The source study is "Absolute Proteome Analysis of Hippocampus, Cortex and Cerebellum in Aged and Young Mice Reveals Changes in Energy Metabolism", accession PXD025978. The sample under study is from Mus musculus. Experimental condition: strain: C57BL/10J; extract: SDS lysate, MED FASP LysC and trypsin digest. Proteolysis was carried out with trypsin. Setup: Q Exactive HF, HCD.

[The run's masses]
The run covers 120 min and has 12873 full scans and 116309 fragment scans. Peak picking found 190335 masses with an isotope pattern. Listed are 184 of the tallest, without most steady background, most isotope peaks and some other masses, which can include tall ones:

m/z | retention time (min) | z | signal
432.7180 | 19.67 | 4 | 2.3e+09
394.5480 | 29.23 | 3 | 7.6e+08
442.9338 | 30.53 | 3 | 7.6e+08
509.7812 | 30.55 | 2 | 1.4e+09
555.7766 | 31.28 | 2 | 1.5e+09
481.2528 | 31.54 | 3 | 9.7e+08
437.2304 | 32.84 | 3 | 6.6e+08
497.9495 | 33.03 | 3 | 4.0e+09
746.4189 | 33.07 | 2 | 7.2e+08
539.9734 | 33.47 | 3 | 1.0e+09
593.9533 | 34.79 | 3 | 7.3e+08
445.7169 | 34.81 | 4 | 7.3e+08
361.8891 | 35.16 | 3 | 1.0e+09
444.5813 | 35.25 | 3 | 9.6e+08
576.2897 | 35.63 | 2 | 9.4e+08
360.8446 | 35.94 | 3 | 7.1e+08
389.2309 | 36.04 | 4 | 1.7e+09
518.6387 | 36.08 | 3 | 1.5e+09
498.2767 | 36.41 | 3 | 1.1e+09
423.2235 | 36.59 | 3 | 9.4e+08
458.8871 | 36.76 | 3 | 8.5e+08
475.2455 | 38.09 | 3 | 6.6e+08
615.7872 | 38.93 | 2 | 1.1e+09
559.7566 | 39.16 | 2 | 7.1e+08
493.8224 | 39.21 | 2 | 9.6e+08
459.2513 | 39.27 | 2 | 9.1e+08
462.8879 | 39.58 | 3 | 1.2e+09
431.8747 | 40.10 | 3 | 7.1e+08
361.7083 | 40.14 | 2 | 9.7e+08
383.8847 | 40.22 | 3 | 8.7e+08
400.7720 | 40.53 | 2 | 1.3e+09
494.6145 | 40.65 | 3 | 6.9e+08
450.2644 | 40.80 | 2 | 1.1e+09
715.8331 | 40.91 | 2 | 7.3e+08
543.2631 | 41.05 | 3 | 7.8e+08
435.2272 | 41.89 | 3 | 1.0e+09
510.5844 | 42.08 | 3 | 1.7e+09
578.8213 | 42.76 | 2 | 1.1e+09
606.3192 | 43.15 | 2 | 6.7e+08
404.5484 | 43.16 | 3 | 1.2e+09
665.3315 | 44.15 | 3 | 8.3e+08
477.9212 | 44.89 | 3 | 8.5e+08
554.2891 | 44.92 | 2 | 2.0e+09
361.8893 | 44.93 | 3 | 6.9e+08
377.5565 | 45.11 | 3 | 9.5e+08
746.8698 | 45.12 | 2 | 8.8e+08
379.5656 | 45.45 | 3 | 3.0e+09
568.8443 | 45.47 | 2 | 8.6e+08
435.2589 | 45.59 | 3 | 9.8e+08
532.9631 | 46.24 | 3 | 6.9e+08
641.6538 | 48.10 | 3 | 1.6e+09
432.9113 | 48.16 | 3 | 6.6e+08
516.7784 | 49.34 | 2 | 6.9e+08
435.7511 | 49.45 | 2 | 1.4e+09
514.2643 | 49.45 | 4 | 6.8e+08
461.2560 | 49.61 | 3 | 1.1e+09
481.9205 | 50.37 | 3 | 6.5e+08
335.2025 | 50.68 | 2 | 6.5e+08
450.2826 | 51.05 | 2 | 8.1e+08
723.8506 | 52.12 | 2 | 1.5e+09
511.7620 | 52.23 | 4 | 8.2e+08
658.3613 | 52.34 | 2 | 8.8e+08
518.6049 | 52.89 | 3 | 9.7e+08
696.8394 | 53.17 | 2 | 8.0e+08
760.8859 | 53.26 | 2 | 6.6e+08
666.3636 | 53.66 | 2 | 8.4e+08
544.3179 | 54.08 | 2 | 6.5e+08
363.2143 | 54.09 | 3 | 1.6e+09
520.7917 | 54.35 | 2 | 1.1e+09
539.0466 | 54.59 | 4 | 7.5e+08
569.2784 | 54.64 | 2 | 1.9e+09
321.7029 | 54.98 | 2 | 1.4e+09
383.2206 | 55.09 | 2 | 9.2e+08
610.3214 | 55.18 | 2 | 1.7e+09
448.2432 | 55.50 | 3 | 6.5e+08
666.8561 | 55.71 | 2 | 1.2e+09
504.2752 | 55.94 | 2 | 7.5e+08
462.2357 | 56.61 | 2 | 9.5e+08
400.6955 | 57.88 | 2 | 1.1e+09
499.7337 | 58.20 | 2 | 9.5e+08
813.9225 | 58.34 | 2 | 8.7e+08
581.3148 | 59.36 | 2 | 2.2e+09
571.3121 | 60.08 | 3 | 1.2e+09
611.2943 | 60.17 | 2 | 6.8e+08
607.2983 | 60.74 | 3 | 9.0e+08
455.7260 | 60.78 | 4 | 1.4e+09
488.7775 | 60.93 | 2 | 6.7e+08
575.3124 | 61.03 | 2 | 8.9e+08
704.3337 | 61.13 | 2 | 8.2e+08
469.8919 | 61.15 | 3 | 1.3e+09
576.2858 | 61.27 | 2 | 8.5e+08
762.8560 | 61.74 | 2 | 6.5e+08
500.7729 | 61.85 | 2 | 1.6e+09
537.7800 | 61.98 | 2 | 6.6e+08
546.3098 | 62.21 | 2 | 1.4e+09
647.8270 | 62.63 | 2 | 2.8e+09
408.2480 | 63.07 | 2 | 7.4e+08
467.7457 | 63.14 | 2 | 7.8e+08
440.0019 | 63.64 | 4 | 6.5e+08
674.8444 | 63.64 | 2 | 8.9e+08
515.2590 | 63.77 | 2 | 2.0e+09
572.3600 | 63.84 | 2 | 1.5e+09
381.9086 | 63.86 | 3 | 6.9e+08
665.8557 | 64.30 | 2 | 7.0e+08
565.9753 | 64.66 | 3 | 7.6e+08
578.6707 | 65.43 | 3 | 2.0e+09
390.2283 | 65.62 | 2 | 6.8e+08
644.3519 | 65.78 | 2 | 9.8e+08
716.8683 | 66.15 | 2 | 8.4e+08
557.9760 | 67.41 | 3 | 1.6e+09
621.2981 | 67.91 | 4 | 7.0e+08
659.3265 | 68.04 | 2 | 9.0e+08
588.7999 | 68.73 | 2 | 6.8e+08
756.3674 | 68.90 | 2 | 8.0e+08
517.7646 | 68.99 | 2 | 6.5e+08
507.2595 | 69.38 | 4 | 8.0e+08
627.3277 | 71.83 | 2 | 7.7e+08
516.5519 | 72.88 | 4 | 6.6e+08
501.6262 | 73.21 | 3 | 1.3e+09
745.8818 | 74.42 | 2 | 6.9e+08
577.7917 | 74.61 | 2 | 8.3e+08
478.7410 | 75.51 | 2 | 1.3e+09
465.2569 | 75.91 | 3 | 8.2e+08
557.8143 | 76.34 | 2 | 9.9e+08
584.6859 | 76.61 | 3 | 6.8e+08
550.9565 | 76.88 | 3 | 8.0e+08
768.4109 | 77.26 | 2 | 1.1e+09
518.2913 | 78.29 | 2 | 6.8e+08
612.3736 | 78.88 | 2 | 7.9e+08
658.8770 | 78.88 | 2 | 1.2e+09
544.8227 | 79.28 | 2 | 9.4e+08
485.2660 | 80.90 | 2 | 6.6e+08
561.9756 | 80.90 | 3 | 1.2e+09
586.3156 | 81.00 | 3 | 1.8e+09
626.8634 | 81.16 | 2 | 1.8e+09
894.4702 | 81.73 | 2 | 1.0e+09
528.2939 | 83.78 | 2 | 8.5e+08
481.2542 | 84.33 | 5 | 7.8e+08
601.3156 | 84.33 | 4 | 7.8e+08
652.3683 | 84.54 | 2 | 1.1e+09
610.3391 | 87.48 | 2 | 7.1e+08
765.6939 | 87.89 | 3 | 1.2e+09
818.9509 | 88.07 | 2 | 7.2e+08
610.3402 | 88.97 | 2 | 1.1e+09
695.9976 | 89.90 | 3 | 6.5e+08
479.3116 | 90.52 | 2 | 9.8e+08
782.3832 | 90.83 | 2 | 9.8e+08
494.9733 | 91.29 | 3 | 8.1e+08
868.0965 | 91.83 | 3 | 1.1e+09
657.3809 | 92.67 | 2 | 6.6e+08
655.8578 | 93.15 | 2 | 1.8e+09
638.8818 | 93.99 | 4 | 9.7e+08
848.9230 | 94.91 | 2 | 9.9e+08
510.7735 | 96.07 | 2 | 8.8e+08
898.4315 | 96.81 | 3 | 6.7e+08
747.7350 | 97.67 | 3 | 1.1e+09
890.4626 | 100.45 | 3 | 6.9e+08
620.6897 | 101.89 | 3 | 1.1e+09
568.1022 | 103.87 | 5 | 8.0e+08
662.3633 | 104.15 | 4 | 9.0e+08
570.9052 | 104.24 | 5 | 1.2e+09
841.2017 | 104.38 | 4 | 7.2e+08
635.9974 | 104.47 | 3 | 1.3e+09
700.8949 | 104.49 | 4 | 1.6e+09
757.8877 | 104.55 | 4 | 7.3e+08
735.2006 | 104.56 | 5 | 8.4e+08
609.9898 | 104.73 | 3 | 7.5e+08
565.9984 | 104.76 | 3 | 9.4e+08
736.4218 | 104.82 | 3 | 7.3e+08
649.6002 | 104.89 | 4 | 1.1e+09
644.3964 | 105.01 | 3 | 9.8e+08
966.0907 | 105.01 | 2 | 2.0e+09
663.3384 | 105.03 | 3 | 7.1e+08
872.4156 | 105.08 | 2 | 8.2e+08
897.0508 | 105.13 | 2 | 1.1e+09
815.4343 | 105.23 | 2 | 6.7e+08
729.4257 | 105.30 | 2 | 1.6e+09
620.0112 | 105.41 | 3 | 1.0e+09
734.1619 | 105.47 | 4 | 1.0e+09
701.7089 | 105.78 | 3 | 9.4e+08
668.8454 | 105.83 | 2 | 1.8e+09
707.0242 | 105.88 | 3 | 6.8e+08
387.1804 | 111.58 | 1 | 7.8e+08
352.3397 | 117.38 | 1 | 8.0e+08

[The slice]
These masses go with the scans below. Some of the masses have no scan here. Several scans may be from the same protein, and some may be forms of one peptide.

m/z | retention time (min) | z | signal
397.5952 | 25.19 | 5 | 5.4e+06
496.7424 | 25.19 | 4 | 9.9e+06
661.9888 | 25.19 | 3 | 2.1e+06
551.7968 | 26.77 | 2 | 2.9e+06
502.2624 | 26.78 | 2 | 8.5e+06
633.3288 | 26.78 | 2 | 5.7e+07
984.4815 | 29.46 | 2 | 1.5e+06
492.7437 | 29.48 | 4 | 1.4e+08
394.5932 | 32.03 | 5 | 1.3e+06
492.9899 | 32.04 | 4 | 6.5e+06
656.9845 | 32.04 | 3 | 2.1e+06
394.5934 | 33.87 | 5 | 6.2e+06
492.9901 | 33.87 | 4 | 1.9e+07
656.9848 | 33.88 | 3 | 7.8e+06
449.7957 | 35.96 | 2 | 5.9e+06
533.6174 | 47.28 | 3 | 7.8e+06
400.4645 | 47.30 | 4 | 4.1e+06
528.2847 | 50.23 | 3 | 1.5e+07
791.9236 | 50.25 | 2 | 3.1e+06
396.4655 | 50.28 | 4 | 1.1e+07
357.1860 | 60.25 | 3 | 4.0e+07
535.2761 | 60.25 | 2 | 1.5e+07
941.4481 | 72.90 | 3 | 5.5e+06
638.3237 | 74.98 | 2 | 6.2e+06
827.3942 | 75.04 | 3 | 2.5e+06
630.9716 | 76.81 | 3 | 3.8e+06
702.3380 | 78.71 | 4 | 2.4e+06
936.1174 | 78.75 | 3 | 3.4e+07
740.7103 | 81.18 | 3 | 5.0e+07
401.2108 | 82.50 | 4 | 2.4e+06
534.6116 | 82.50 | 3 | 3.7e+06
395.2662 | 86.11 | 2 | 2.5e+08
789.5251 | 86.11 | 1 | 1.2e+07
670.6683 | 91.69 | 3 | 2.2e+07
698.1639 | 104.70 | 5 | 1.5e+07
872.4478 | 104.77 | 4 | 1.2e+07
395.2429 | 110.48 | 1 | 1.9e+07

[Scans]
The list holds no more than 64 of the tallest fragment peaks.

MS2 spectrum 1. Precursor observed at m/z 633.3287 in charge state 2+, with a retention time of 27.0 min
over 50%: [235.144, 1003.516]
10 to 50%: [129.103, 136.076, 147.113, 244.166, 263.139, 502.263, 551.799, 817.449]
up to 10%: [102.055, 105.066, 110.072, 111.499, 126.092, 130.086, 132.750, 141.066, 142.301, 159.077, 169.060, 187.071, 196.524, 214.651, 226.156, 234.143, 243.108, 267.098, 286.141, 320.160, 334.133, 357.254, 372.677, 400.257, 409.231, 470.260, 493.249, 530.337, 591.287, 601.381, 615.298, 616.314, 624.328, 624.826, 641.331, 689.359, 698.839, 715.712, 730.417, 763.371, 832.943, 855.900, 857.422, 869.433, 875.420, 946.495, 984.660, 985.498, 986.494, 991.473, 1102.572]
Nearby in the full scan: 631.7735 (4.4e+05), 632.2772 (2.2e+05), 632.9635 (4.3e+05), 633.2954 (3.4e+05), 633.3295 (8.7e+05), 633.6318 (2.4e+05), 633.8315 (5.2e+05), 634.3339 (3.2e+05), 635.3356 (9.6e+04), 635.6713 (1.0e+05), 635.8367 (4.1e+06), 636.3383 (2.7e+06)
Leading candidate: YVGESEANIRK
Chance of being right: 0.99
Alternative assignments: nothing close
Source protein: Vesicle-fusing ATPase (Nsf, P46460)
Ion assignments:
immonium E	102.055
y(1)-H2O	129.103
y(1)-NH3	130.086
immonium Y	136.076
y(1)	147.113
internal-GE-CO	159.077
internal-GE-H2O	169.060
internal-GE	187.071
a(2)	235.144
b(2)	263.139
internal-VGE	286.141
b(3)	320.160
y(7)++	409.231
y(9)-H2O++	493.249
y(9)++	502.263
y(4)	530.337
y(10)++	551.799
y(5)	601.381
parent-H2O++	624.328
parent-NH3++	624.826
y(6)	730.417
y(7)	817.449
y(8)	946.495
y(9)-H2O	985.498
y(9)-NH3	986.494
y(9)	1003.516
y(10)	1102.572

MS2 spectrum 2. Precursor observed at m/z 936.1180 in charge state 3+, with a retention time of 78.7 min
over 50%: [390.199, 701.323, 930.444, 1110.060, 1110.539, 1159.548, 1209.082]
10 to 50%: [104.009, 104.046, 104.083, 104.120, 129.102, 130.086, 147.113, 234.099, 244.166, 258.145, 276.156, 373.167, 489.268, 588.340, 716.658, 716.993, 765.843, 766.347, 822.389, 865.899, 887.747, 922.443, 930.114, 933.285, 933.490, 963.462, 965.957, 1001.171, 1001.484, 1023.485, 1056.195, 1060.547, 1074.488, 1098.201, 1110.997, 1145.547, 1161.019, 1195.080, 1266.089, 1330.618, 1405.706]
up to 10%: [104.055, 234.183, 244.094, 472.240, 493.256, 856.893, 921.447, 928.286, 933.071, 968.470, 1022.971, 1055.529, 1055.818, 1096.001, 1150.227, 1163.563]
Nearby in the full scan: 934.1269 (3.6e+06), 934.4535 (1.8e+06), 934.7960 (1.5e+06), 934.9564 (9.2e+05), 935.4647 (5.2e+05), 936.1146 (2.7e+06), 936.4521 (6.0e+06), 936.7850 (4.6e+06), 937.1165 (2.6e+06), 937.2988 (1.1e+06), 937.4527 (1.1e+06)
Leading candidate: [+42.0106]-AGRTMQAARCPTDELSLSNCAVVNEK
Chance of being right: 0.99
Alternative assignments: nothing close
Source protein: Vesicle-fusing ATPase (Nsf, P46460)
Ion assignments:
immonium M	104.055
y(1)-H2O	129.102
y(1)-NH3	130.086
y(1)	147.113
internal-NE	244.094
y(2)-H2O	258.145
y(2)	276.156
y(3)-NH3	373.167
y(3)	390.199
y(4)-NH3	472.240
y(4)	489.268
b(9)++	493.256
y(5)	588.340
b(13)++	701.323
b(14)++	765.843
b(14)++ isotope	766.347
b(15)++	822.389
b(16)-H2O++	856.893
b(16)++	865.899
b(17)++	922.443
parent-H2O+++	930.114
parent-NH3+++	930.444
y(9)	963.462
b(18)++	965.957
b(9)-NH3	968.470
b(19)++	1022.971
b(20)++	1074.488
y(11)-H2O	1145.547
b(22)++	1159.548
y(11)	1163.563
b(23)++	1209.082
b(24)++	1266.089
b(25)++	1330.618
y(13)	1405.706

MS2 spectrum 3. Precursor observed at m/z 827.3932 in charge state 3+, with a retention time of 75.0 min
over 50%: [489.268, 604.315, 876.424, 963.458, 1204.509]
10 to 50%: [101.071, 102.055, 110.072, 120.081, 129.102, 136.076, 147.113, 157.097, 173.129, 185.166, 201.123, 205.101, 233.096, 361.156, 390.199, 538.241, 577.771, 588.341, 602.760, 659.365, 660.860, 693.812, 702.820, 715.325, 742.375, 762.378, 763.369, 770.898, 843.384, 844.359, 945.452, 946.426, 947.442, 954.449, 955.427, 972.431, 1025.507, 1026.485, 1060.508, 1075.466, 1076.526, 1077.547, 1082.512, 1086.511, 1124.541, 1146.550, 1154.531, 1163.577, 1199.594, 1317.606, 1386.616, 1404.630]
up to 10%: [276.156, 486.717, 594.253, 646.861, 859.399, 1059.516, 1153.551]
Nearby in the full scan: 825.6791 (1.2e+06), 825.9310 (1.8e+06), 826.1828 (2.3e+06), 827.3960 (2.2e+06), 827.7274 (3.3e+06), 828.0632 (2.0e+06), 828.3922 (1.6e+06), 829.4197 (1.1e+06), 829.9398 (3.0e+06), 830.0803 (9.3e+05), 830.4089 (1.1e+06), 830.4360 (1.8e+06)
Compared with scan 2, the neutral mass is about 326.17 Da lighter. The peaks in common include scan 2's y(1), y(2), y(3), y(4), y(5), y(9) and y(11). Shifted by that mass, divided by the ion's charge: scan 2's b(13)++ to 538.241 (b(10)++ here), b(14)++ to 602.760 (b(11)++ here), b(16)++ to 702.820 (b(13)++ here).
Leading candidate: TMQAARCPTDELSLSNCAVVNEK
Chance of being right: 0.99
Alternative assignments: nothing close
Source protein: Vesicle-fusing ATPase (Nsf, P46460)
Ion assignments:
immonium Q	101.071
immonium E	102.055
y(1)-H2O	129.102
y(1)	147.113
internal-LS-CO	173.129
internal-LS	201.123
a(2)	205.101
b(2)	233.096
y(2)	276.156
b(3)	361.156
y(3)	390.199
y(4)	489.268
b(10)++	538.241
y(5)	588.341
b(11)-NH3++	594.253
b(11)++	602.760
y(6)	659.365
b(13)-H2O++	693.812
b(13)++	702.820
y(7)	762.378
b(8)	859.399
y(8)	876.424
y(9)-H2O	945.452
y(9)-NH3	946.426
y(9)	963.458
y(10)-NH3	1059.516
y(20)++	1060.508
b(10)	1075.466
y(21)++	1124.541
y(11)-NH3	1146.550
y(11)	1163.577
b(11)	1204.509
b(12)	1317.606
b(13)-H2O	1386.616
b(13)	1404.630

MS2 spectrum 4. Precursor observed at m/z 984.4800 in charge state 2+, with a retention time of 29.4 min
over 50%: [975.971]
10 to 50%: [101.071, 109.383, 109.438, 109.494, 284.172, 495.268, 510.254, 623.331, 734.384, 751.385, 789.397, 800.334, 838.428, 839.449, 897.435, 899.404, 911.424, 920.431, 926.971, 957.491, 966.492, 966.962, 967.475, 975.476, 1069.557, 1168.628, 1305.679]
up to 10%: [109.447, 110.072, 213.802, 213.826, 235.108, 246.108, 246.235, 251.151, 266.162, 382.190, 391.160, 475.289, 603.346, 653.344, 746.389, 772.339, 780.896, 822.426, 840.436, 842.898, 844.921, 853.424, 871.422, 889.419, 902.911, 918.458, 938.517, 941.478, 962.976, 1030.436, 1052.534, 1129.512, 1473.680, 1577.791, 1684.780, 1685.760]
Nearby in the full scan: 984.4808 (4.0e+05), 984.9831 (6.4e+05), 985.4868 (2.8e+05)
Leading candidate: DFQSGQHVMVRTSPNHK
Chance of being right: 0.99
Alternative assignments: nothing close
Source protein: Vesicle-fusing ATPase (Nsf, P46460)
Ion assignments:
immonium Q	101.071
immonium H	110.072
a(2)	235.108
y(2)-H2O	266.162
y(2)	284.172
b(3)	391.160
y(4)	495.268
y(11)++	653.344
a(7)	772.339
y(14)-NH3++	780.896
y(14)++	789.397
b(7)	800.334
y(7)-NH3	822.426
y(7)	839.449
b(15)++	842.898
y(15)-NH3++	844.921
y(15)++	853.424
b(8)	899.404
b(16)-NH3++	902.911
b(16)++	911.424
y(16)-NH3++	918.458
y(16)++	926.971
y(8)	938.517
parent-H2O++	975.476
parent-NH3++	975.971
b(9)	1030.436
y(9)-NH3	1052.534
y(9)	1069.557
b(10)	1129.512
y(10)	1168.628
y(11)	1305.679
b(13)	1473.680
y(14)	1577.791
b(15)	1684.780

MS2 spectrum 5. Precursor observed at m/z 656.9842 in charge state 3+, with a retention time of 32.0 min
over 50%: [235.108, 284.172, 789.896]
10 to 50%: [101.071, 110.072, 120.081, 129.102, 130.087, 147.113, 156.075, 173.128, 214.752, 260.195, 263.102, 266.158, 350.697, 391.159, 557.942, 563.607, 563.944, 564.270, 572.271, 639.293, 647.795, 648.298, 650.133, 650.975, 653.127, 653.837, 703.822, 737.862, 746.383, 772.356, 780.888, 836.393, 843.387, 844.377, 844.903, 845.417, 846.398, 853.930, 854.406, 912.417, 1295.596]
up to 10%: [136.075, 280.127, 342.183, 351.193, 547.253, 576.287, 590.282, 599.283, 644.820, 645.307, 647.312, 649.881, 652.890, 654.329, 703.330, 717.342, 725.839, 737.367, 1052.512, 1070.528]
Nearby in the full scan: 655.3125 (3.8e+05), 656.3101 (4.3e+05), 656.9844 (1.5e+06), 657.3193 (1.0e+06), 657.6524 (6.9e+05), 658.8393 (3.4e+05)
Against scan 4, this peptide measures about 0.99 Da heavier. Shared peaks include that scan's b(3) and y(2). Moved by the same mass, divided by the ion's charge: scan 4's b(15)++ to 843.387, y(9) to 1070.528, y(11)++ to 653.837, y(14)++ to 789.896, y(15)++ to 853.930.
Leading candidate: DFQSGQHVMVRTSPN[+0.9840]HK
Chance of being right: 0.90
Alternative assignments: nothing close
Source protein: Vesicle-fusing ATPase (Nsf, P46460)
Ion assignments:
immonium Q	101.071
immonium H	110.072
immonium F	120.081
y(1)-H2O	129.102
y(1)-NH3	130.087
y(1)	147.113
a(2)	235.108
b(2)	263.102
y(2)-H2O	266.158
y(2)	284.172
b(3)	391.159
y(11)-H2O++	644.820
parent-H2O+++	650.975
y(11)++	653.837
y(13)-H2O++	737.367
y(13)-NH3++	737.862
y(13)++	746.383
y(14)-H2O++	780.888
y(14)++	789.896
b(15)++	843.387
y(15)-H2O++	844.903
y(15)-NH3++	845.417
y(15)++	853.930
y(9)-H2O	1052.512
y(9)	1070.528

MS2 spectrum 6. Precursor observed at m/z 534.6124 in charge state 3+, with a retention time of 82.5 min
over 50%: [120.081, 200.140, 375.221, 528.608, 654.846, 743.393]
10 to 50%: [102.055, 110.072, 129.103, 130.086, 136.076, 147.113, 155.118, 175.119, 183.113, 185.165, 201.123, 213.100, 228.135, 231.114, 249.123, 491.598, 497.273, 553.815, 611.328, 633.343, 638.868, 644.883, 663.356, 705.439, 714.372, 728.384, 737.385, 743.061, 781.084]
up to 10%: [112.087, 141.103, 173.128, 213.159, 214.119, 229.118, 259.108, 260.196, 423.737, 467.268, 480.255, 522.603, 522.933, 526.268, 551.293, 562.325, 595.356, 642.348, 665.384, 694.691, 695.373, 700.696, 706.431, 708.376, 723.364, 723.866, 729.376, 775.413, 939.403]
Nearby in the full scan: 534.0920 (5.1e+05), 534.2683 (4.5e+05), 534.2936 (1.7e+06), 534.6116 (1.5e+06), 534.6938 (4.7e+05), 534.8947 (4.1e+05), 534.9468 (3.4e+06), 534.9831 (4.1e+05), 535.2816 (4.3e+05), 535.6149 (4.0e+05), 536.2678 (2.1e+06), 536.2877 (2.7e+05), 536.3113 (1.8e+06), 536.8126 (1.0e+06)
Leading candidate: EFSDIFRRAFASR
Chance of being right: 0.90
Alternative assignments: nothing close
Source protein: Vesicle-fusing ATPase (Nsf, P46460)
Ion assignments:
a(1)	102.055
immonium R-NH3	112.087
immonium F	120.081
y(1)	175.119
a(2)	249.123
b(2)-H2O	259.108
y(7)-NH3++	423.737
y(4)	480.255
y(12)+++	491.598
y(8)-NH3++	497.273
b(8)++	526.268
parent-H2O+++	528.608
y(5)	551.293
y(9)-NH3++	553.815
y(9)++	562.325
y(10)-NH3++	611.328
y(11)-NH3++	654.846
y(11)++	663.356

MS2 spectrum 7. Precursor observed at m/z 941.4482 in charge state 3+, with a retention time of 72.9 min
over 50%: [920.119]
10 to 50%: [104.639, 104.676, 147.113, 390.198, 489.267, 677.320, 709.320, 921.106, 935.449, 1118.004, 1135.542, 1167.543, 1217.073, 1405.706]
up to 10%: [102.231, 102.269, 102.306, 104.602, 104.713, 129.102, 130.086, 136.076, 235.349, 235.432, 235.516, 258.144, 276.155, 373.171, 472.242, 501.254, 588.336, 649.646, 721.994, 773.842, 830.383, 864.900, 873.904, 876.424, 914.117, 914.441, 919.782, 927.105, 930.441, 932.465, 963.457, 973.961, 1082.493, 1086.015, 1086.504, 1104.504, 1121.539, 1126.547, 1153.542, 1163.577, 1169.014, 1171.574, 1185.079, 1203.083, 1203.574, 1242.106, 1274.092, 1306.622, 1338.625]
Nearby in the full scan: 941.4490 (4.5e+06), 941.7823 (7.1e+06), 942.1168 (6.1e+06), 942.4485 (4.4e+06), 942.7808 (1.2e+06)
Against scan 2, the neutral mass is about 15.99 Da heavier. Shared peaks include that scan's y(1), y(2), y(3), y(4), y(5), y(9), y(11) and y(13). Moved by the same mass, divided by the ion's charge: that scan's b(9)++ to 501.254, b(13)++ to 709.320, b(14)++ to 773.842, b(15)++ to 830.383, b(16)++ to 873.904.
Leading candidate: [+42.0106]-AGRTM[+15.9949]QAARCPTDELSLSNCAVVNEK
Chance of being right: 0.99
Alternative assignments: nothing close
Source protein: Vesicle-fusing ATPase (Nsf, P46460)
Ion assignments:
y(1)-H2O	129.102
y(1)-NH3	130.086
y(1)	147.113
y(2)-H2O	258.144
y(2)	276.155
y(3)-NH3	373.171
y(3)	390.198
y(4)-NH3	472.242
y(4)	489.267
b(9)++	501.254
y(5)	588.336
b(13)++	709.320
b(14)++	773.842
b(15)++	830.383
b(16)-H2O++	864.900
b(16)++	873.904
y(8)	876.424
parent-CH4SO+++	920.119
b(17)++	930.441
parent-H2O+++	935.449
y(9)	963.457
b(18)++	973.961
b(20)++	1082.493
b(10)-H2O	1086.504
b(10)	1104.504
b(21)++	1118.004
y(11)	1163.577
b(22)++	1167.543
b(23)++	1217.073
b(24)++	1274.092
b(25)++	1338.625
y(13)	1405.706

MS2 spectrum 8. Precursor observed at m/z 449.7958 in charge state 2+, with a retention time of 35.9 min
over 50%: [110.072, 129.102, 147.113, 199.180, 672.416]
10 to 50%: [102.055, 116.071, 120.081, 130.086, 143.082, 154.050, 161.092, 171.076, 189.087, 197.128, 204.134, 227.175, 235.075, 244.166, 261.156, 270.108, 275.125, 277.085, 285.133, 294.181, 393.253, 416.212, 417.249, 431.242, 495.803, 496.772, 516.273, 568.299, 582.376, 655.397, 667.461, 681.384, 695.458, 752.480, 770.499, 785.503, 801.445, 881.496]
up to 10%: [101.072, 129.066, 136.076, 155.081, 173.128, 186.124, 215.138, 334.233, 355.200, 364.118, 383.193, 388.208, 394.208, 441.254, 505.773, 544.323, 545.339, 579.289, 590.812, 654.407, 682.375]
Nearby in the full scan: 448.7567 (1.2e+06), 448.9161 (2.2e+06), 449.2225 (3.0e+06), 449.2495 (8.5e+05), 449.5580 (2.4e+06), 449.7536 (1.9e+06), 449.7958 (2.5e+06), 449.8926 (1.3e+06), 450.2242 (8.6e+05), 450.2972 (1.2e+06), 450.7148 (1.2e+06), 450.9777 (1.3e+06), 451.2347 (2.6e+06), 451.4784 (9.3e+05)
Leading candidate: LLARQIGK
Chance of being right: 0.98
Alternative assignments: nothing close
Source protein: Vesicle-fusing ATPase (Nsf, P46460)
Ion assignments:
immonium Q	101.072
y(1)-H2O	129.102
y(1)-NH3	130.086
y(1)	147.113
y(2)-H2O	186.124
a(2)	199.180
y(2)	204.134
b(2)	227.175
y(7)++	393.253
b(5)	582.376
y(6)-NH3	655.397
a(6)	667.461
y(6)	672.416
b(6)	695.458
b(7)	752.480
y(7)	785.503

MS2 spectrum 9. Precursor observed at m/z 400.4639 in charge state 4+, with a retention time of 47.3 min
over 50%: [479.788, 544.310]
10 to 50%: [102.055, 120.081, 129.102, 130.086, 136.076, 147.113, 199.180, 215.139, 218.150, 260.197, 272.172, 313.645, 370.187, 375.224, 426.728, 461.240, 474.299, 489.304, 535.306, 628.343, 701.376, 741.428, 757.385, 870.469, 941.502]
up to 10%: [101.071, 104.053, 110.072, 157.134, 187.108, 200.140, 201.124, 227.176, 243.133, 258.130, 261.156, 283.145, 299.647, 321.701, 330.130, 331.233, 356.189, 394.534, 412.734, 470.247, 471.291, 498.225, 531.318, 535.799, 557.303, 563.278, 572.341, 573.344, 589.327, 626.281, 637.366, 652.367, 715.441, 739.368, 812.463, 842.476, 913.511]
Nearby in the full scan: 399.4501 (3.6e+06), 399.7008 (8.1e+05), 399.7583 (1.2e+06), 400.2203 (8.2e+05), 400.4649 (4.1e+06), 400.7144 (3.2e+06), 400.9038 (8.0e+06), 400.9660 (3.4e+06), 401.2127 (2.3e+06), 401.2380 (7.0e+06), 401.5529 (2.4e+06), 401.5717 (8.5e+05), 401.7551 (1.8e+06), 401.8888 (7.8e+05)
Leading candidate: M[+15.9949]RGHQLLSADVDIK
Chance of being right: 0.99
Alternative assignments: nothing close
Source protein: Vesicle-fusing ATPase (Nsf, P46460)
Ion assignments:
immonium Q	101.071
immonium M	104.053
immonium H	110.072
y(1)-H2O	129.102
y(1)-NH3	130.086
y(1)	147.113
y(2)	260.197
b(5)++	313.645
internal-DVD	330.130
b(6)++	370.187
y(3)	375.224
b(7)++	426.728
b(8)-H2O++	461.240
b(8)++	470.247
b(4)	498.225
b(10)++	563.278
b(5)	626.281
b(6)	739.368

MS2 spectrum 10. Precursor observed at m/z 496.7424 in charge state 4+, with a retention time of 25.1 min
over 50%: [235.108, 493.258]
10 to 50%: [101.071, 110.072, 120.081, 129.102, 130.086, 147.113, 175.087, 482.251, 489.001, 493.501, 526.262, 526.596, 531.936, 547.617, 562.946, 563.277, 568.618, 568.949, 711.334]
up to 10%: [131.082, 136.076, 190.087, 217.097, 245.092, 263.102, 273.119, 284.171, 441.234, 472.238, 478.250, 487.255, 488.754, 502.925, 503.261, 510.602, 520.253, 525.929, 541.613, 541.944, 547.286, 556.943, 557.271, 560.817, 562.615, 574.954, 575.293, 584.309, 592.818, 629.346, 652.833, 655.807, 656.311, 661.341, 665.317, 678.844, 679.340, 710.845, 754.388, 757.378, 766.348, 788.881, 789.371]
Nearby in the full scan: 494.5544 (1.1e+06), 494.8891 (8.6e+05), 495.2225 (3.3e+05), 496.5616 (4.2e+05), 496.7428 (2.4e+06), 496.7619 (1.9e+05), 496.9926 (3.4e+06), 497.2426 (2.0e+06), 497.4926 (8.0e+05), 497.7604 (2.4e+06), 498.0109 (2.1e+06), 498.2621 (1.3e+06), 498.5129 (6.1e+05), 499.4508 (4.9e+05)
Relative to scan 5, this peptide measures about 15.01 Da heavier. Recurring here: that scan's b(2), y(1) and y(2). Shifted by that mass, divided by the ion's charge: scan 5's y(11)++ to 661.341.
Leading candidate: DFQSGQHVM[+15.9949]VRTSPNHK
Chance of being right: 0.90
Alternative assignments: nothing close
Source protein: Vesicle-fusing ATPase (Nsf, P46460)
Ion assignments:
immonium Q	101.071
immonium H	110.072
immonium F	120.081
y(1)-H2O	129.102
y(1)-NH3	130.086
y(1)	147.113
a(2)	235.108
b(2)-H2O	245.092
b(2)	263.102
internal-QSG	273.119
y(2)	284.171
y(11)+++	441.234
y(13)+++	502.925
y(13)+++ isotope	503.261
y(14)+++	531.936
y(10)-CH4SO++	560.817
y(10)-NH3++	584.309
y(10)++	592.818
y(11)-CH4SO++	629.346
y(11)-NH3++	652.833
y(11)++	661.341
y(14)-NH3++	788.881

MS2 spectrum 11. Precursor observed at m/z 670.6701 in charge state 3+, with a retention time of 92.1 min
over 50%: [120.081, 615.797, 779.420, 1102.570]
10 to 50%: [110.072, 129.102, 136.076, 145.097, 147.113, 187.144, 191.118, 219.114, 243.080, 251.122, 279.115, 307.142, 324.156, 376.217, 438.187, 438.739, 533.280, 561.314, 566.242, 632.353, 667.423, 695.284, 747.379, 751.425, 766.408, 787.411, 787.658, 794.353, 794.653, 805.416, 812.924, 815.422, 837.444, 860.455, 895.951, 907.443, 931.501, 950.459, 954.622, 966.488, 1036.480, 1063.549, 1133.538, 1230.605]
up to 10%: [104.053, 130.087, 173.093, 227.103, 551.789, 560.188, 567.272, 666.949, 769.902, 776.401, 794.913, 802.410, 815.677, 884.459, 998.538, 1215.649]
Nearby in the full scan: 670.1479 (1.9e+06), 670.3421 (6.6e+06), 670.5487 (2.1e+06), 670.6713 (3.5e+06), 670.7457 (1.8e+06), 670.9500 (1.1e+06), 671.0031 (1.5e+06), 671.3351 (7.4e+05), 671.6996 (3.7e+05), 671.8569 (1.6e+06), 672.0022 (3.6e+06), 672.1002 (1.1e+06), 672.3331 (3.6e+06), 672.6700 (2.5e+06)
Leading candidate: AFASRVFPPEIVEQMGCK selected as M+1
Chance of being right: 0.99
Alternative assignments: nothing close
Source protein: Vesicle-fusing ATPase (Nsf, P46460)
Ion assignments:
immonium M	104.053
immonium F	120.081
y(1)-H2O	129.102
y(1)-NH3	130.087
y(1)	147.113
a(2)	191.118
b(2)	219.114
internal-PE	227.103
y(3)	307.142
internal-PPE	324.156
y(4)	438.187
b(8)++	438.739
b(5)	533.280
b(10)++	551.789
y(5)	566.242
y(10)++	567.272
y(11)++	615.797
b(6)	632.353
y(6)	695.284
a(7)	751.425
b(7)	779.420
y(7)	794.353
y(16)++	895.951
y(8)	907.443
y(9)	1036.480
b(10)	1102.570
y(10)	1133.538
b(11)	1215.649
y(11)	1230.605

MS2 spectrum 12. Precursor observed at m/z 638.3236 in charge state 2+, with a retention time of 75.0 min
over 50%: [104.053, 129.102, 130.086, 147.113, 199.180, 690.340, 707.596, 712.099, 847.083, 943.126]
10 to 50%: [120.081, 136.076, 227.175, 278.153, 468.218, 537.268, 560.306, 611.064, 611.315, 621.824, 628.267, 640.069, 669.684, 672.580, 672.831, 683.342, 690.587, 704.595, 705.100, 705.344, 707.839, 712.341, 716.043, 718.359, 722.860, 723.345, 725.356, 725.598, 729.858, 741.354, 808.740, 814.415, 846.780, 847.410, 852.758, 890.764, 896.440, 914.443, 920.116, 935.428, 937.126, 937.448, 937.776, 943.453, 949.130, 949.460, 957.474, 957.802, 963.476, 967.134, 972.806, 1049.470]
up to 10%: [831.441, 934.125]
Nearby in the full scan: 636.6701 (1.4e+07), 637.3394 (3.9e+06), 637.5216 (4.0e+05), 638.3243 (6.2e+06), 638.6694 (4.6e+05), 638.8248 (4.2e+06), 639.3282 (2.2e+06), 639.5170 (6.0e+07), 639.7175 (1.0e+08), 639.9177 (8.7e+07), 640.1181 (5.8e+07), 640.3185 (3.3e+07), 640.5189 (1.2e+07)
Leading candidate: IINPDWNFEK
Chance of being right: 0.99
Alternative assignments: nothing close
Source protein: Vesicle-fusing ATPase (Nsf, P46460)
Ion assignments:
immonium F	120.081
y(1)-H2O	129.102
y(1)-NH3	130.086
y(1)	147.113
a(2)	199.180
b(2)	227.175
y(7)++	468.218
y(4)	537.268
y(5)	723.345
y(7)	935.428
y(8)	1049.470

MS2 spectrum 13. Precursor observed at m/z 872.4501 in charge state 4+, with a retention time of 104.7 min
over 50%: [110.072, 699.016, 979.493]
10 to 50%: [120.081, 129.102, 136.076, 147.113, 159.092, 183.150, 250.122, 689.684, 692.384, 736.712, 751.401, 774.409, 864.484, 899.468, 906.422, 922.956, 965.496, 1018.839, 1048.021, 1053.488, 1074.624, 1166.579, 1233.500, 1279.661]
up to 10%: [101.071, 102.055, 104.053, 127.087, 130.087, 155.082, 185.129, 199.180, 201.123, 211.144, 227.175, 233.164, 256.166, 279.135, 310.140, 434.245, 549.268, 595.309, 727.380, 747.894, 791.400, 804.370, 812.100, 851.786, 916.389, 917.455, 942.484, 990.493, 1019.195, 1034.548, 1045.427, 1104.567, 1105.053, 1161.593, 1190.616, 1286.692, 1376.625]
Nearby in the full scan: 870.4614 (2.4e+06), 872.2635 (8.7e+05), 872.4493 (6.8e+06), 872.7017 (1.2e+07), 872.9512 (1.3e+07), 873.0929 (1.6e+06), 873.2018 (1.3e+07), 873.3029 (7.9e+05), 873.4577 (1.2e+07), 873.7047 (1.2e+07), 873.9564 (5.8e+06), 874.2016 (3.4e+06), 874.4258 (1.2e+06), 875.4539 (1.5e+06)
Leading candidate: LFADAEEEQRRLGANSGLHIIIFDEIDAICK
Chance of being right: 0.90
Alternative assignments: nothing close
Source protein: Vesicle-fusing ATPase (Nsf, P46460)
Ion assignments:
immonium Q	101.071
immonium E	102.055
immonium H	110.072
immonium F	120.081
y(1)-H2O	129.102
y(1)-NH3	130.087
y(1)	147.113
internal-AI	185.129
internal-II-CO	199.180
internal-II	227.175
a(2)	233.164
y(2)	250.122
y(4)	434.245
y(5)	549.268
b(19)+++	699.016
b(20)+++	736.712
b(21)+++	774.409
y(7)	791.400
b(22)+++	812.100
b(24)+++	899.468
y(8)	906.422
b(17)++	922.956
b(25)+++	942.484
b(18)++	979.493
b(19)++	1048.021
y(9)	1053.488
b(20)++	1104.567
y(10)	1166.579
y(11)	1279.661

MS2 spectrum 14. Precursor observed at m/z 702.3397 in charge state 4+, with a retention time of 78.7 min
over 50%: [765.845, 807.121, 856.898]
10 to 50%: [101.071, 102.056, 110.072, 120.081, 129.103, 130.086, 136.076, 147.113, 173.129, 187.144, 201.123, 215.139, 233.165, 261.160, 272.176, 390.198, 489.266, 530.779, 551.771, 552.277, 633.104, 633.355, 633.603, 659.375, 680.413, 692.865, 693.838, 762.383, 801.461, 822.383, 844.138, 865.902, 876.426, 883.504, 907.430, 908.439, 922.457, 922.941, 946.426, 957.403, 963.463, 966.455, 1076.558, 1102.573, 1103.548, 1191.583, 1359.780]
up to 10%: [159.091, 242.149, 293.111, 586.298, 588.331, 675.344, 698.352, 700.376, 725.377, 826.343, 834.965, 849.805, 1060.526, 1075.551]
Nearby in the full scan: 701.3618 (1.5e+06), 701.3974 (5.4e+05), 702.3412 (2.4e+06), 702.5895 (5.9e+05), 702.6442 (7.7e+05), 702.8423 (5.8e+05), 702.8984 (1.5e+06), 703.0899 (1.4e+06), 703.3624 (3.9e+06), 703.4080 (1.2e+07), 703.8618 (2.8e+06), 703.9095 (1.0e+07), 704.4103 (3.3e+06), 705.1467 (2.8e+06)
Same neutral mass as scan 2, at another charge and at about the same time. Recurring here: scan 2's b(15)++, b(16)++, b(17)++, y(1), y(3), y(4), y(5) and y(9).
Leading candidate: [+42.0106]-AGRTMQAARCPTDELSLSNCAVVNEK
Chance of being right: 0.90
Alternative assignments: nothing close
Source protein: Vesicle-fusing ATPase (Nsf, P46460)
Ion assignments:
immonium Q	101.071
immonium E	102.056
y(1)-H2O	129.103
y(1)-NH3	130.086
y(1)	147.113
y(3)	390.198
y(4)	489.266
y(5)	588.331
y(6)	659.375
y(7)	762.383
b(14)++	765.845
b(15)++	822.383
b(16)-H2O++	856.898
b(16)++	865.902
y(8)	876.426
b(17)++	922.457
y(9)-NH3	946.426
y(9)	963.463
y(20)++	1060.526
y(10)	1076.558

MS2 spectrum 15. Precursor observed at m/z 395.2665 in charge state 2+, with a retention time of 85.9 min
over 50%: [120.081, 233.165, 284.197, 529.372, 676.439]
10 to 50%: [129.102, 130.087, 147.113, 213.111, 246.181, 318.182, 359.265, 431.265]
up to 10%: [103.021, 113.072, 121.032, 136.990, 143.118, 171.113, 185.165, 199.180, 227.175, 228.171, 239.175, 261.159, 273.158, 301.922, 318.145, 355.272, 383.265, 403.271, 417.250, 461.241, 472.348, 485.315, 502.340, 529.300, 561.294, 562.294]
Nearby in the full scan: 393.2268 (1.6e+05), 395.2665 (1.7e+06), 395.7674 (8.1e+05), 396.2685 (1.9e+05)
Leading candidate: LFGLLVK
Chance of being right: 0.99
Alternative assignments: nothing close
Source protein: Vesicle-fusing ATPase (Nsf, P46460) (or a close relative)
Ion assignments:
immonium F	120.081
y(1)-H2O	129.102
y(1)-NH3	130.087
internal-GL-CO	143.118
y(1)	147.113
internal-GL	171.113
internal-LL-CO	199.180
internal-LL	227.175
y(2)-H2O	228.171
a(2)	233.165
y(2)	246.181
b(2)	261.159
internal-GLL	284.197
b(3)	318.182
y(3)	359.265
internal-GLLV	383.265
a(4)	403.271
b(4)	431.265
y(4)	472.348
y(5)	529.372
y(6)	676.439

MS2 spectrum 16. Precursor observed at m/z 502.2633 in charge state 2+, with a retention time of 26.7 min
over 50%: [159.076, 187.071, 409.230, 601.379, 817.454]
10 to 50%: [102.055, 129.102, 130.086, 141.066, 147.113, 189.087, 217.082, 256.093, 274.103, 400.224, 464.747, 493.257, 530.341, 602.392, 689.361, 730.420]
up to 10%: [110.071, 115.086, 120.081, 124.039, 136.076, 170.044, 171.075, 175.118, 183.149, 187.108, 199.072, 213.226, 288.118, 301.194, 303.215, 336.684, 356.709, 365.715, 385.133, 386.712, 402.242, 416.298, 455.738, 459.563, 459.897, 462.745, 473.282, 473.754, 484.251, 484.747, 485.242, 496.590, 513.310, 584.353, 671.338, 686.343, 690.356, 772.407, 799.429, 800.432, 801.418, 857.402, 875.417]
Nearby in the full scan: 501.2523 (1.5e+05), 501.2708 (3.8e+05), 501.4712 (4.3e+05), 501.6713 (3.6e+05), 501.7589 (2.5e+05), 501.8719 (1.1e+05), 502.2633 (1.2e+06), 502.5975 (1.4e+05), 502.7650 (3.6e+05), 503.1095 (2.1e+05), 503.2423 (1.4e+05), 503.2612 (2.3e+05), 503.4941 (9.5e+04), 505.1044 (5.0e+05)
Against scan 1, the neutral mass is about 262.13 Da lighter. The two peak together, so the shorter may have broken off the longer in the ion source. Recurring here: scan 1's y(1), y(4), y(5), y(6), y(7) and y(7)++.
Leading candidate: GESEANIRK
Chance of being right: 0.99
Alternative assignments: nothing close
Source protein: Vesicle-fusing ATPase (Nsf, P46460)
Ion assignments:
immonium E	102.055
y(1)-H2O	129.102
y(1)-NH3	130.086
y(1)	147.113
a(2)	159.076
b(2)	187.071
internal-ES-CO	189.087
internal-ES-H2O	199.072
internal-ES	217.082
b(3)-H2O	256.093
b(3)	274.103
internal-SEA	288.118
y(5)++	301.194
y(2)	303.215
y(6)-H2O++	356.709
y(6)++	365.715
b(4)-H2O	385.133
y(7)-H2O++	400.224
y(7)++	409.230
y(3)	416.298
y(8)-H2O++	464.747
y(8)++	473.754
parent-H2O++	493.257
y(4)-NH3	513.310
y(4)	530.341
y(5)-NH3	584.353
y(5)	601.379
y(6)	730.420
y(7)-NH3	800.432
y(7)	817.454

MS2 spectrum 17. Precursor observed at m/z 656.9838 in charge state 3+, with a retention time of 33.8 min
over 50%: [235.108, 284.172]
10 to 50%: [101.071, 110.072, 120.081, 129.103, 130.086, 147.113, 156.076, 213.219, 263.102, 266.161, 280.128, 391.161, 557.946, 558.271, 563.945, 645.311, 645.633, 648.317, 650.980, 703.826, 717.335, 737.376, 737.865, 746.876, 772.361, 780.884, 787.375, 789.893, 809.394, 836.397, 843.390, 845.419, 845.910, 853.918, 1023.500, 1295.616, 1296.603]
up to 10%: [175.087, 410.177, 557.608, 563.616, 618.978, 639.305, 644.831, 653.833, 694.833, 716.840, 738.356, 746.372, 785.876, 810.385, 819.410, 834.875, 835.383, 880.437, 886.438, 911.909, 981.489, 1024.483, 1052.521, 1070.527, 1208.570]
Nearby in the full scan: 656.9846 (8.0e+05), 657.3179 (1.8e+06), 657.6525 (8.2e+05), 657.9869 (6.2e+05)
The same precursor as scan 5, but 2 min later. Shared peaks include scan 5's b(15)++, y(1), y(2), y(9), y(11)++, y(13)++, y(14)++ and y(15)++.
Leading candidate: DFQSGQHVMVRTSPN[+0.9840]HK
Chance of being right: 0.98
Alternative assignments: nothing close
Source protein: Vesicle-fusing ATPase (Nsf, P46460)
Ion assignments:
immonium Q	101.071
immonium H	110.072
immonium F	120.081
y(1)-H2O	129.103
y(1)-NH3	130.086
y(1)	147.113
a(2)	235.108
b(2)	263.102
y(2)-H2O	266.161
y(2)	284.172
b(3)	391.161
internal-SGQH	410.177
y(11)-H2O++	644.831
parent-H2O+++	650.980
y(11)++	653.833
y(13)-H2O++	737.376
y(13)-NH3++	737.865
y(13)++	746.372
y(13)++ isotope	746.876
y(14)-H2O++	780.884
b(14)++	785.876
y(14)++	789.893
b(15)-NH3++	834.875
b(15)-NH3++ isotope	835.383
b(15)++	843.390
y(15)-NH3++	845.419
y(15)++	853.918
b(16)++	911.909
y(9)-H2O	1052.521
y(9)	1070.527

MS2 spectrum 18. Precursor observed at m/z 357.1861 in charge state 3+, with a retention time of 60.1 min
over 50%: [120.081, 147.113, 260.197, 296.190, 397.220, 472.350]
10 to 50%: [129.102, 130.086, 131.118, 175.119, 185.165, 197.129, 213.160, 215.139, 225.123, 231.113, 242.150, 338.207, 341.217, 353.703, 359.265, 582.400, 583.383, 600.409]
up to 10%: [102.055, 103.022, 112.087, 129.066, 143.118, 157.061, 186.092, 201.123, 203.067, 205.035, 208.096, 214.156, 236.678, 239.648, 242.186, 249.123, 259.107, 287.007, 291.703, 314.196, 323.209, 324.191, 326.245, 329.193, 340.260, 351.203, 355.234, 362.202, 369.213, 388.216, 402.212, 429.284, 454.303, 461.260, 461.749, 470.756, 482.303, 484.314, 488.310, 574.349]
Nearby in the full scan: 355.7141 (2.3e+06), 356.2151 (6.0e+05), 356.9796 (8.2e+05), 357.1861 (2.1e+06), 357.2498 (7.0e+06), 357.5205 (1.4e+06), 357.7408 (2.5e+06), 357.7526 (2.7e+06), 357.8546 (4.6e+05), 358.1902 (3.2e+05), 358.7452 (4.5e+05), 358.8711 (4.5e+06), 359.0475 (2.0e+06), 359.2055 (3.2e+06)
Relative to scan 6, the neutral mass is about 532.28 Da lighter. Recurring here: scan 6's y(1). Moved by the same mass, divided by the ion's charge: scan 6's y(9)++ to 296.190 (y(4)++ here), y(11)++ to 397.220 (y(6)++ here).
Leading candidate: EFSDIFRR
Chance of being right: 0.99
Alternative assignments: nothing close
Source protein: Vesicle-fusing ATPase (Nsf, P46460)
Ion assignments:
a(1)	102.055
immonium R-NH3	112.087
immonium F	120.081
y(1)	175.119
y(3)++	239.648
a(2)	249.123
b(2)-H2O	259.107
y(4)++	296.190
y(2)-NH3	314.196
y(5)++	353.703
y(6)-H2O++	388.216
y(6)++	397.220
y(3)-NH3	461.260
y(7)-H2O++	461.749
y(7)++	470.756
y(4)-NH3	574.349

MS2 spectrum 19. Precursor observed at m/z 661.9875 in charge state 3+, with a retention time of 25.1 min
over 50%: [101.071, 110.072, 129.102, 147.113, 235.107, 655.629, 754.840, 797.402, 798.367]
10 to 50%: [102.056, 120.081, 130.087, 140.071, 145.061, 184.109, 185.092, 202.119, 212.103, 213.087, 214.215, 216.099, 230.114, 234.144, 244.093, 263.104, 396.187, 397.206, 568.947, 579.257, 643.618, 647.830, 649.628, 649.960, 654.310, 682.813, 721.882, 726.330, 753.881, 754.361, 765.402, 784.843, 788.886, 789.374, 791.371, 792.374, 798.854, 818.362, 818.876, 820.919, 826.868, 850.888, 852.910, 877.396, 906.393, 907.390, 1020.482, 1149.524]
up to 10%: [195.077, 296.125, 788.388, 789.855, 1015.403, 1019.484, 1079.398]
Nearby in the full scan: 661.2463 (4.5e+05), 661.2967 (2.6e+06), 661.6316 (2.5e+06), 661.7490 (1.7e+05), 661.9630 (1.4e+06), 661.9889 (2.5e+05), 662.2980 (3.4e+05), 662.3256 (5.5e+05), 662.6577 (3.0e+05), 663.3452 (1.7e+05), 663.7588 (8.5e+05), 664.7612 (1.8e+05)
Relative to scan 5, the neutral mass is about 15.01 Da heavier. The peaks in common include scan 5's b(2) and y(1). Shifted by that mass, divided by the ion's charge: that scan's b(15)++ to 850.888, y(13)++ to 753.881, y(14)++ to 797.402.
Leading candidate: DFQSGQHVM[+15.9949]VRTSPNHK
Chance of being right: 0.90
Alternative assignments: nothing close
Source protein: Vesicle-fusing ATPase (Nsf, P46460)
Ion assignments:
immonium Q	101.071
immonium H	110.072
immonium F	120.081
y(1)-H2O	129.102
y(1)-NH3	130.087
y(1)	147.113
a(2)	235.107
b(2)	263.104
y(13)-CH4SO++	721.882
y(13)++	753.881
y(14)-CH4SO++	765.402
y(14)-H2O++	788.388
y(14)-NH3++	788.886
y(14)++	797.402
b(15)++	850.888
y(15)-NH3++	852.910
Likely interfering peptide: QTTGSGSSQELDHEQYSK (3+, m/z 661.30): b(2) 230.114, y(2) 234.144, y(3) 397.206, y(5) 654.310, y(6) 791.371, y(7) 906.393, y(8) 1019.484

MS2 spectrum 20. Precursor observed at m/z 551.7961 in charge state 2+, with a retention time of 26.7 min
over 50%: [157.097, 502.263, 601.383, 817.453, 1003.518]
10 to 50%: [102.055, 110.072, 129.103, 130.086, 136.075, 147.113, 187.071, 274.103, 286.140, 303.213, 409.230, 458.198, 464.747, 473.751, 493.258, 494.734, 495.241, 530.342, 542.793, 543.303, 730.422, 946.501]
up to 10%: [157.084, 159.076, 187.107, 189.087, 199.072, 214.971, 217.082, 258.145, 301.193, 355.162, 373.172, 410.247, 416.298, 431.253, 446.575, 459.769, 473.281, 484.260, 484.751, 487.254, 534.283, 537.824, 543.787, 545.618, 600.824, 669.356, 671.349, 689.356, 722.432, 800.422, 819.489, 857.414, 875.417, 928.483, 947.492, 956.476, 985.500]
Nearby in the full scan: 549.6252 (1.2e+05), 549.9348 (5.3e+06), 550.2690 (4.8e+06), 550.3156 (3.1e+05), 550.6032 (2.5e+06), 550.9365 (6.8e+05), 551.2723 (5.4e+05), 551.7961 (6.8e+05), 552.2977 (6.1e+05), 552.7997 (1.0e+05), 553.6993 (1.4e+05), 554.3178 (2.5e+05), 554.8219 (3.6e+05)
Compared with scan 16, this peptide measures about 99.07 Da heavier. The two peak together, so the shorter may have broken off the longer in the ion source. Shared peaks include that scan's y(3), y(4), y(5), y(5)++, y(6), y(7), y(7)++ and y(8)++. Shifted by that mass: that scan's b(2) to 286.140 (b(3) here), b(3) to 373.172 (b(4) here).
Leading candidate: VGESEANIRK
Chance of being right: 0.99
Alternative assignments: nothing close
Source protein: Vesicle-fusing ATPase (Nsf, P46460)
Ion assignments:
immonium E	102.055
a(2)	129.103
y(1)-NH3	130.086
y(1)	147.113
b(2)	157.097
internal-GE-CO	159.076
internal-GE	187.071
internal-ES-CO	189.087
internal-ES-H2O	199.072
internal-ES	217.082
a(3)	258.145
internal-GES	274.103
b(3)	286.140
y(5)++	301.193
y(2)	303.213
b(4)-H2O	355.162
b(4)	373.172
y(7)++	409.230
y(3)	416.298
y(8)-H2O++	464.747
y(8)++	473.751
y(9)-H2O++	493.258
y(9)++	502.263
y(4)	530.342
parent-H2O++	542.793
y(5)	601.383
y(6)	730.422
y(7)-NH3	800.422
y(7)	817.453
y(8)-H2O	928.483
y(8)	946.501
b(9)	956.476
y(9)-H2O	985.500
y(9)	1003.518

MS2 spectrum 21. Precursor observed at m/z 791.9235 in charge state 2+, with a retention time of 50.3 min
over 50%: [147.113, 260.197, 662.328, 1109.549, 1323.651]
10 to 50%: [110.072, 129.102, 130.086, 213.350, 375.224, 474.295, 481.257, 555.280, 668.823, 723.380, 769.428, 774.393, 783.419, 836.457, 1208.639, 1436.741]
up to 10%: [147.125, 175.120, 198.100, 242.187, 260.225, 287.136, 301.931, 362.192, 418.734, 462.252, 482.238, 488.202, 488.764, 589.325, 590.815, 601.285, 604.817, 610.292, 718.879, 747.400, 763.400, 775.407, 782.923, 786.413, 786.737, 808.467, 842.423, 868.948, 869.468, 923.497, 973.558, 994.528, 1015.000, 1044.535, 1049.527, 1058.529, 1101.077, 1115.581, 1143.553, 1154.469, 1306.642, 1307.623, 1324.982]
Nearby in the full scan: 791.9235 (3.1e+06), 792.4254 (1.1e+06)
Against scan 9, the neutral mass is about 15.99 Da lighter. Shared peaks include that scan's y(1), y(2) and y(3). Moved by the same mass, divided by the ion's charge: that scan's b(4) to 482.238, b(5) to 610.292, b(6) to 723.380, b(7)++ to 418.734, b(8)++ to 462.252.
Leading candidate: MRGHQLLSADVDIK
Chance of being right: 0.98
Alternative assignments: nothing close
Source protein: Vesicle-fusing ATPase (Nsf, P46460)
Ion assignments:
immonium H	110.072
y(1)-H2O	129.102
y(1)-NH3	130.086
y(1)	147.113
y(2)-H2O	242.187
y(2)	260.197
y(3)	375.224
b(7)++	418.734
b(8)++	462.252
y(4)	474.295
b(4)	482.238
b(9)-H2O++	488.764
b(10)++	555.280
y(5)	589.325
b(11)++	604.817
b(5)	610.292
b(12)++	662.328
b(13)++	718.879
b(6)	723.380
y(7)	747.400
parent-H2O++	782.923
parent-NH3++	783.419
a(7)	808.467
b(7)	836.457
b(8)	923.497
y(9)	973.558
b(9)	994.528
b(10)	1109.549
b(11)	1208.639
b(12)-NH3	1306.642
b(12)	1323.651
b(13)	1436.741

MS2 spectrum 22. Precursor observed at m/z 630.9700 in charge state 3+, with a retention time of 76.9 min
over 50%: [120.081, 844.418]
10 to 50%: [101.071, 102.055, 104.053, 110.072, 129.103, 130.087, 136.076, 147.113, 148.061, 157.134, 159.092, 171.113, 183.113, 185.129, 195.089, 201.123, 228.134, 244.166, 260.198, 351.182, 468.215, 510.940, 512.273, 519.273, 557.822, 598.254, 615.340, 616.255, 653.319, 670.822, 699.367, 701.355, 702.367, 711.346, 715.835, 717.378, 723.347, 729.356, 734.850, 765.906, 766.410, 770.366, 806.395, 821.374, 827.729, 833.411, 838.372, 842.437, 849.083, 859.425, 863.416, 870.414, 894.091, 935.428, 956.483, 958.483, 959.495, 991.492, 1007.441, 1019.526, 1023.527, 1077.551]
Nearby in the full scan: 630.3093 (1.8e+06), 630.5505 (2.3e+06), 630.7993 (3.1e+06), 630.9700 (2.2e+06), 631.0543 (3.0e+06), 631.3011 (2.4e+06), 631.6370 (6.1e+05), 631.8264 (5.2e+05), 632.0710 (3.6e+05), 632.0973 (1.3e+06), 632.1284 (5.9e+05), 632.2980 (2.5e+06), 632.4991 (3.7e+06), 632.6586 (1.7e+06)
Against scan 12, the neutral mass is about 615.26 Da heavier. Recurring here: that scan's y(1), y(5), y(7) and y(7)++. Shifted by that mass: that scan's b(2) to 842.437 (b(7) here).
Leading candidate: EN[+0.9840]RQSIINPDWNFEK
Chance of being right: 0.90
Alternative assignments: ENRQ[+0.9840]SIINPDWNFEK (confidence 0.10)
Source protein: Vesicle-fusing ATPase (Nsf, P46460)
Ion assignments, taking the likeliest candidate:
immonium Q	101.071
a(1)	102.055
immonium F	120.081
y(1)-H2O	129.103
y(1)-NH3	130.087
y(1)	147.113
immonium W	159.092
y(7)++	468.215
b(5)-H2O	598.254
a(6)	701.355
b(6)-H2O	711.346
y(5)	723.347
b(6)	729.356
b(12)++	734.850
y(6)	838.372
b(7)	842.437
y(7)	935.428
b(8)	956.483

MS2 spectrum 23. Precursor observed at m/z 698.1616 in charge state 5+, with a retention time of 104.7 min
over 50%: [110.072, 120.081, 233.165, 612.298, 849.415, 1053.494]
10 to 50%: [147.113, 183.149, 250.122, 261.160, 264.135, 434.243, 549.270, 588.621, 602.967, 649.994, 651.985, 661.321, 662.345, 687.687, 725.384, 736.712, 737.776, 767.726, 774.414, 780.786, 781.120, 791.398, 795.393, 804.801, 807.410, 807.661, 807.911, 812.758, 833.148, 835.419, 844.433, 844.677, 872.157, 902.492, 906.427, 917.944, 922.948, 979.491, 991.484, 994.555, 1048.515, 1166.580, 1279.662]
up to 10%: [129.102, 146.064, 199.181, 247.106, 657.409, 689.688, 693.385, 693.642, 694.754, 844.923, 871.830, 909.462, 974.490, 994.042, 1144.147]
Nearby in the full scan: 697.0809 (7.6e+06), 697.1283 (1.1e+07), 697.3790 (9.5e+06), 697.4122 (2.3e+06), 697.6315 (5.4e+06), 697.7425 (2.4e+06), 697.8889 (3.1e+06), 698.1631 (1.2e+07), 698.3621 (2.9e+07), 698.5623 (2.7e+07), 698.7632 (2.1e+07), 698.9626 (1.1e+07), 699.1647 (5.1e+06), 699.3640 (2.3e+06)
The same neutral mass as scan 13, at another charge and at about the same time. Shared peaks include that scan's y(2), y(4), y(5), y(7), y(8), y(9), y(10) and y(11).
Leading candidate: LFADAEEEQRRLGANSGLHIIIFDEIDAICK
Chance of being right: 0.90
Alternative assignments: nothing close
Source protein: Vesicle-fusing ATPase (Nsf, P46460)
Ion assignments:
immonium H	110.072
immonium F	120.081
y(1)-H2O	129.102
y(1)	147.113
a(2)	233.165
y(2)	250.122
b(2)	261.160
y(4)	434.243
y(5)	549.270
parent-NH3^5	694.754
b(20)+++	736.712
y(7)	791.398
y(8)	906.427
b(17)++	922.948
b(18)++	979.491
y(9)	1053.494
y(10)	1166.580
y(11)	1279.662

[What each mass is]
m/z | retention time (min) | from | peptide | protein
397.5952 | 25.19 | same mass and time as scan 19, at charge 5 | DFQSGQHVM[+15.9949]VRTSPNHK | Nsf
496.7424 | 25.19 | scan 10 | DFQSGQHVM[+15.9949]VRTSPNHK | Nsf
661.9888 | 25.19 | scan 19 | DFQSGQHVM[+15.9949]VRTSPNHK | Nsf
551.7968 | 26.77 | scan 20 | VGESEANIRK | Nsf
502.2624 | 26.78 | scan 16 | GESEANIRK | Nsf
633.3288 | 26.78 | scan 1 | YVGESEANIRK | Nsf
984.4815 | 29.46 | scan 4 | DFQSGQHVMVRTSPNHK | Nsf
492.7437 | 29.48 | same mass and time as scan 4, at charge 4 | DFQSGQHVMVRTSPNHK | Nsf
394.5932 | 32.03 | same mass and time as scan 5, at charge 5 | DFQSGQHVMVRTSPN[+0.9840]HK | Nsf
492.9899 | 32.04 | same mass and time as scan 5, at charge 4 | DFQSGQHVMVRTSPN[+0.9840]HK | Nsf
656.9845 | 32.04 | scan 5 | DFQSGQHVMVRTSPN[+0.9840]HK | Nsf
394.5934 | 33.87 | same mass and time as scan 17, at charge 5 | DFQSGQHVMVRTSPN[+0.9840]HK | Nsf
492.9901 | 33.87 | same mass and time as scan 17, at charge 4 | DFQSGQHVMVRTSPN[+0.9840]HK | Nsf
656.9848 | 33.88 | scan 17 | DFQSGQHVMVRTSPN[+0.9840]HK | Nsf
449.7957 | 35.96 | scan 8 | LLARQIGK | Nsf
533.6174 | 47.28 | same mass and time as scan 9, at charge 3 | M[+15.9949]RGHQLLSADVDIK | Nsf
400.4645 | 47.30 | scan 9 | M[+15.9949]RGHQLLSADVDIK | Nsf
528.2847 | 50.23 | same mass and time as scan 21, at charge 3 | MRGHQLLSADVDIK | Nsf
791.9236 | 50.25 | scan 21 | MRGHQLLSADVDIK | Nsf
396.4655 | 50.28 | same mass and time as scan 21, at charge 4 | MRGHQLLSADVDIK | Nsf
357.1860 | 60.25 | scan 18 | EFSDIFRR | Nsf
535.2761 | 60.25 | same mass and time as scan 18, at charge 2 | EFSDIFRR | Nsf
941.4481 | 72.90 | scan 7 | [+42.0106]-AGRTM[+15.9949]QAARCPTDELSLSNCAVVNEK | Nsf
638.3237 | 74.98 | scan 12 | IINPDWNFEK | Nsf
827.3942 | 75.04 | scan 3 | TMQAARCPTDELSLSNCAVVNEK | Nsf
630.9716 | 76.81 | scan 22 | EN[+0.9840]RQSIINPDWNFEK (site uncertain) | Nsf
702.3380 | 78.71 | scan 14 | [+42.0106]-AGRTMQAARCPTDELSLSNCAVVNEK | Nsf
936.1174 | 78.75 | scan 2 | [+42.0106]-AGRTMQAARCPTDELSLSNCAVVNEK | Nsf
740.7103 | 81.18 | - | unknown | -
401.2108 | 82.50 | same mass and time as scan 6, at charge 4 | EFSDIFRRAFASR | Nsf
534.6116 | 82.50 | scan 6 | EFSDIFRRAFASR | Nsf
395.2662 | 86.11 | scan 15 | LFGLLVK | Nsf (or a close relative)
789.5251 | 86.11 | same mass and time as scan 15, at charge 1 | LFGLLVK | Nsf (or a close relative)
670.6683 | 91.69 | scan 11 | AFASRVFPPEIVEQMGCK selected as M+1 | Nsf
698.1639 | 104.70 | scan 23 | LFADAEEEQRRLGANSGLHIIIFDEIDAICK | Nsf
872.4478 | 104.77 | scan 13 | LFADAEEEQRRLGANSGLHIIIFDEIDAICK | Nsf
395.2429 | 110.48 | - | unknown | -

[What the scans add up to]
- Scans 1, 2, 3, 4, 5, 6, 7, 8, 9, 10, 11, 12, 13, 14, 15, 16, 17, 18, 19, 20, 21, 22 and 23: 15 peptides of Vesicle-fusing ATPase (Nsf, P46460). These scans cover residues 2-44, 144-150, 203-217, 226-251, 268-275, 294-335 and 414-427 of its 744 residues. 1 of the peptides could also come from a close relative.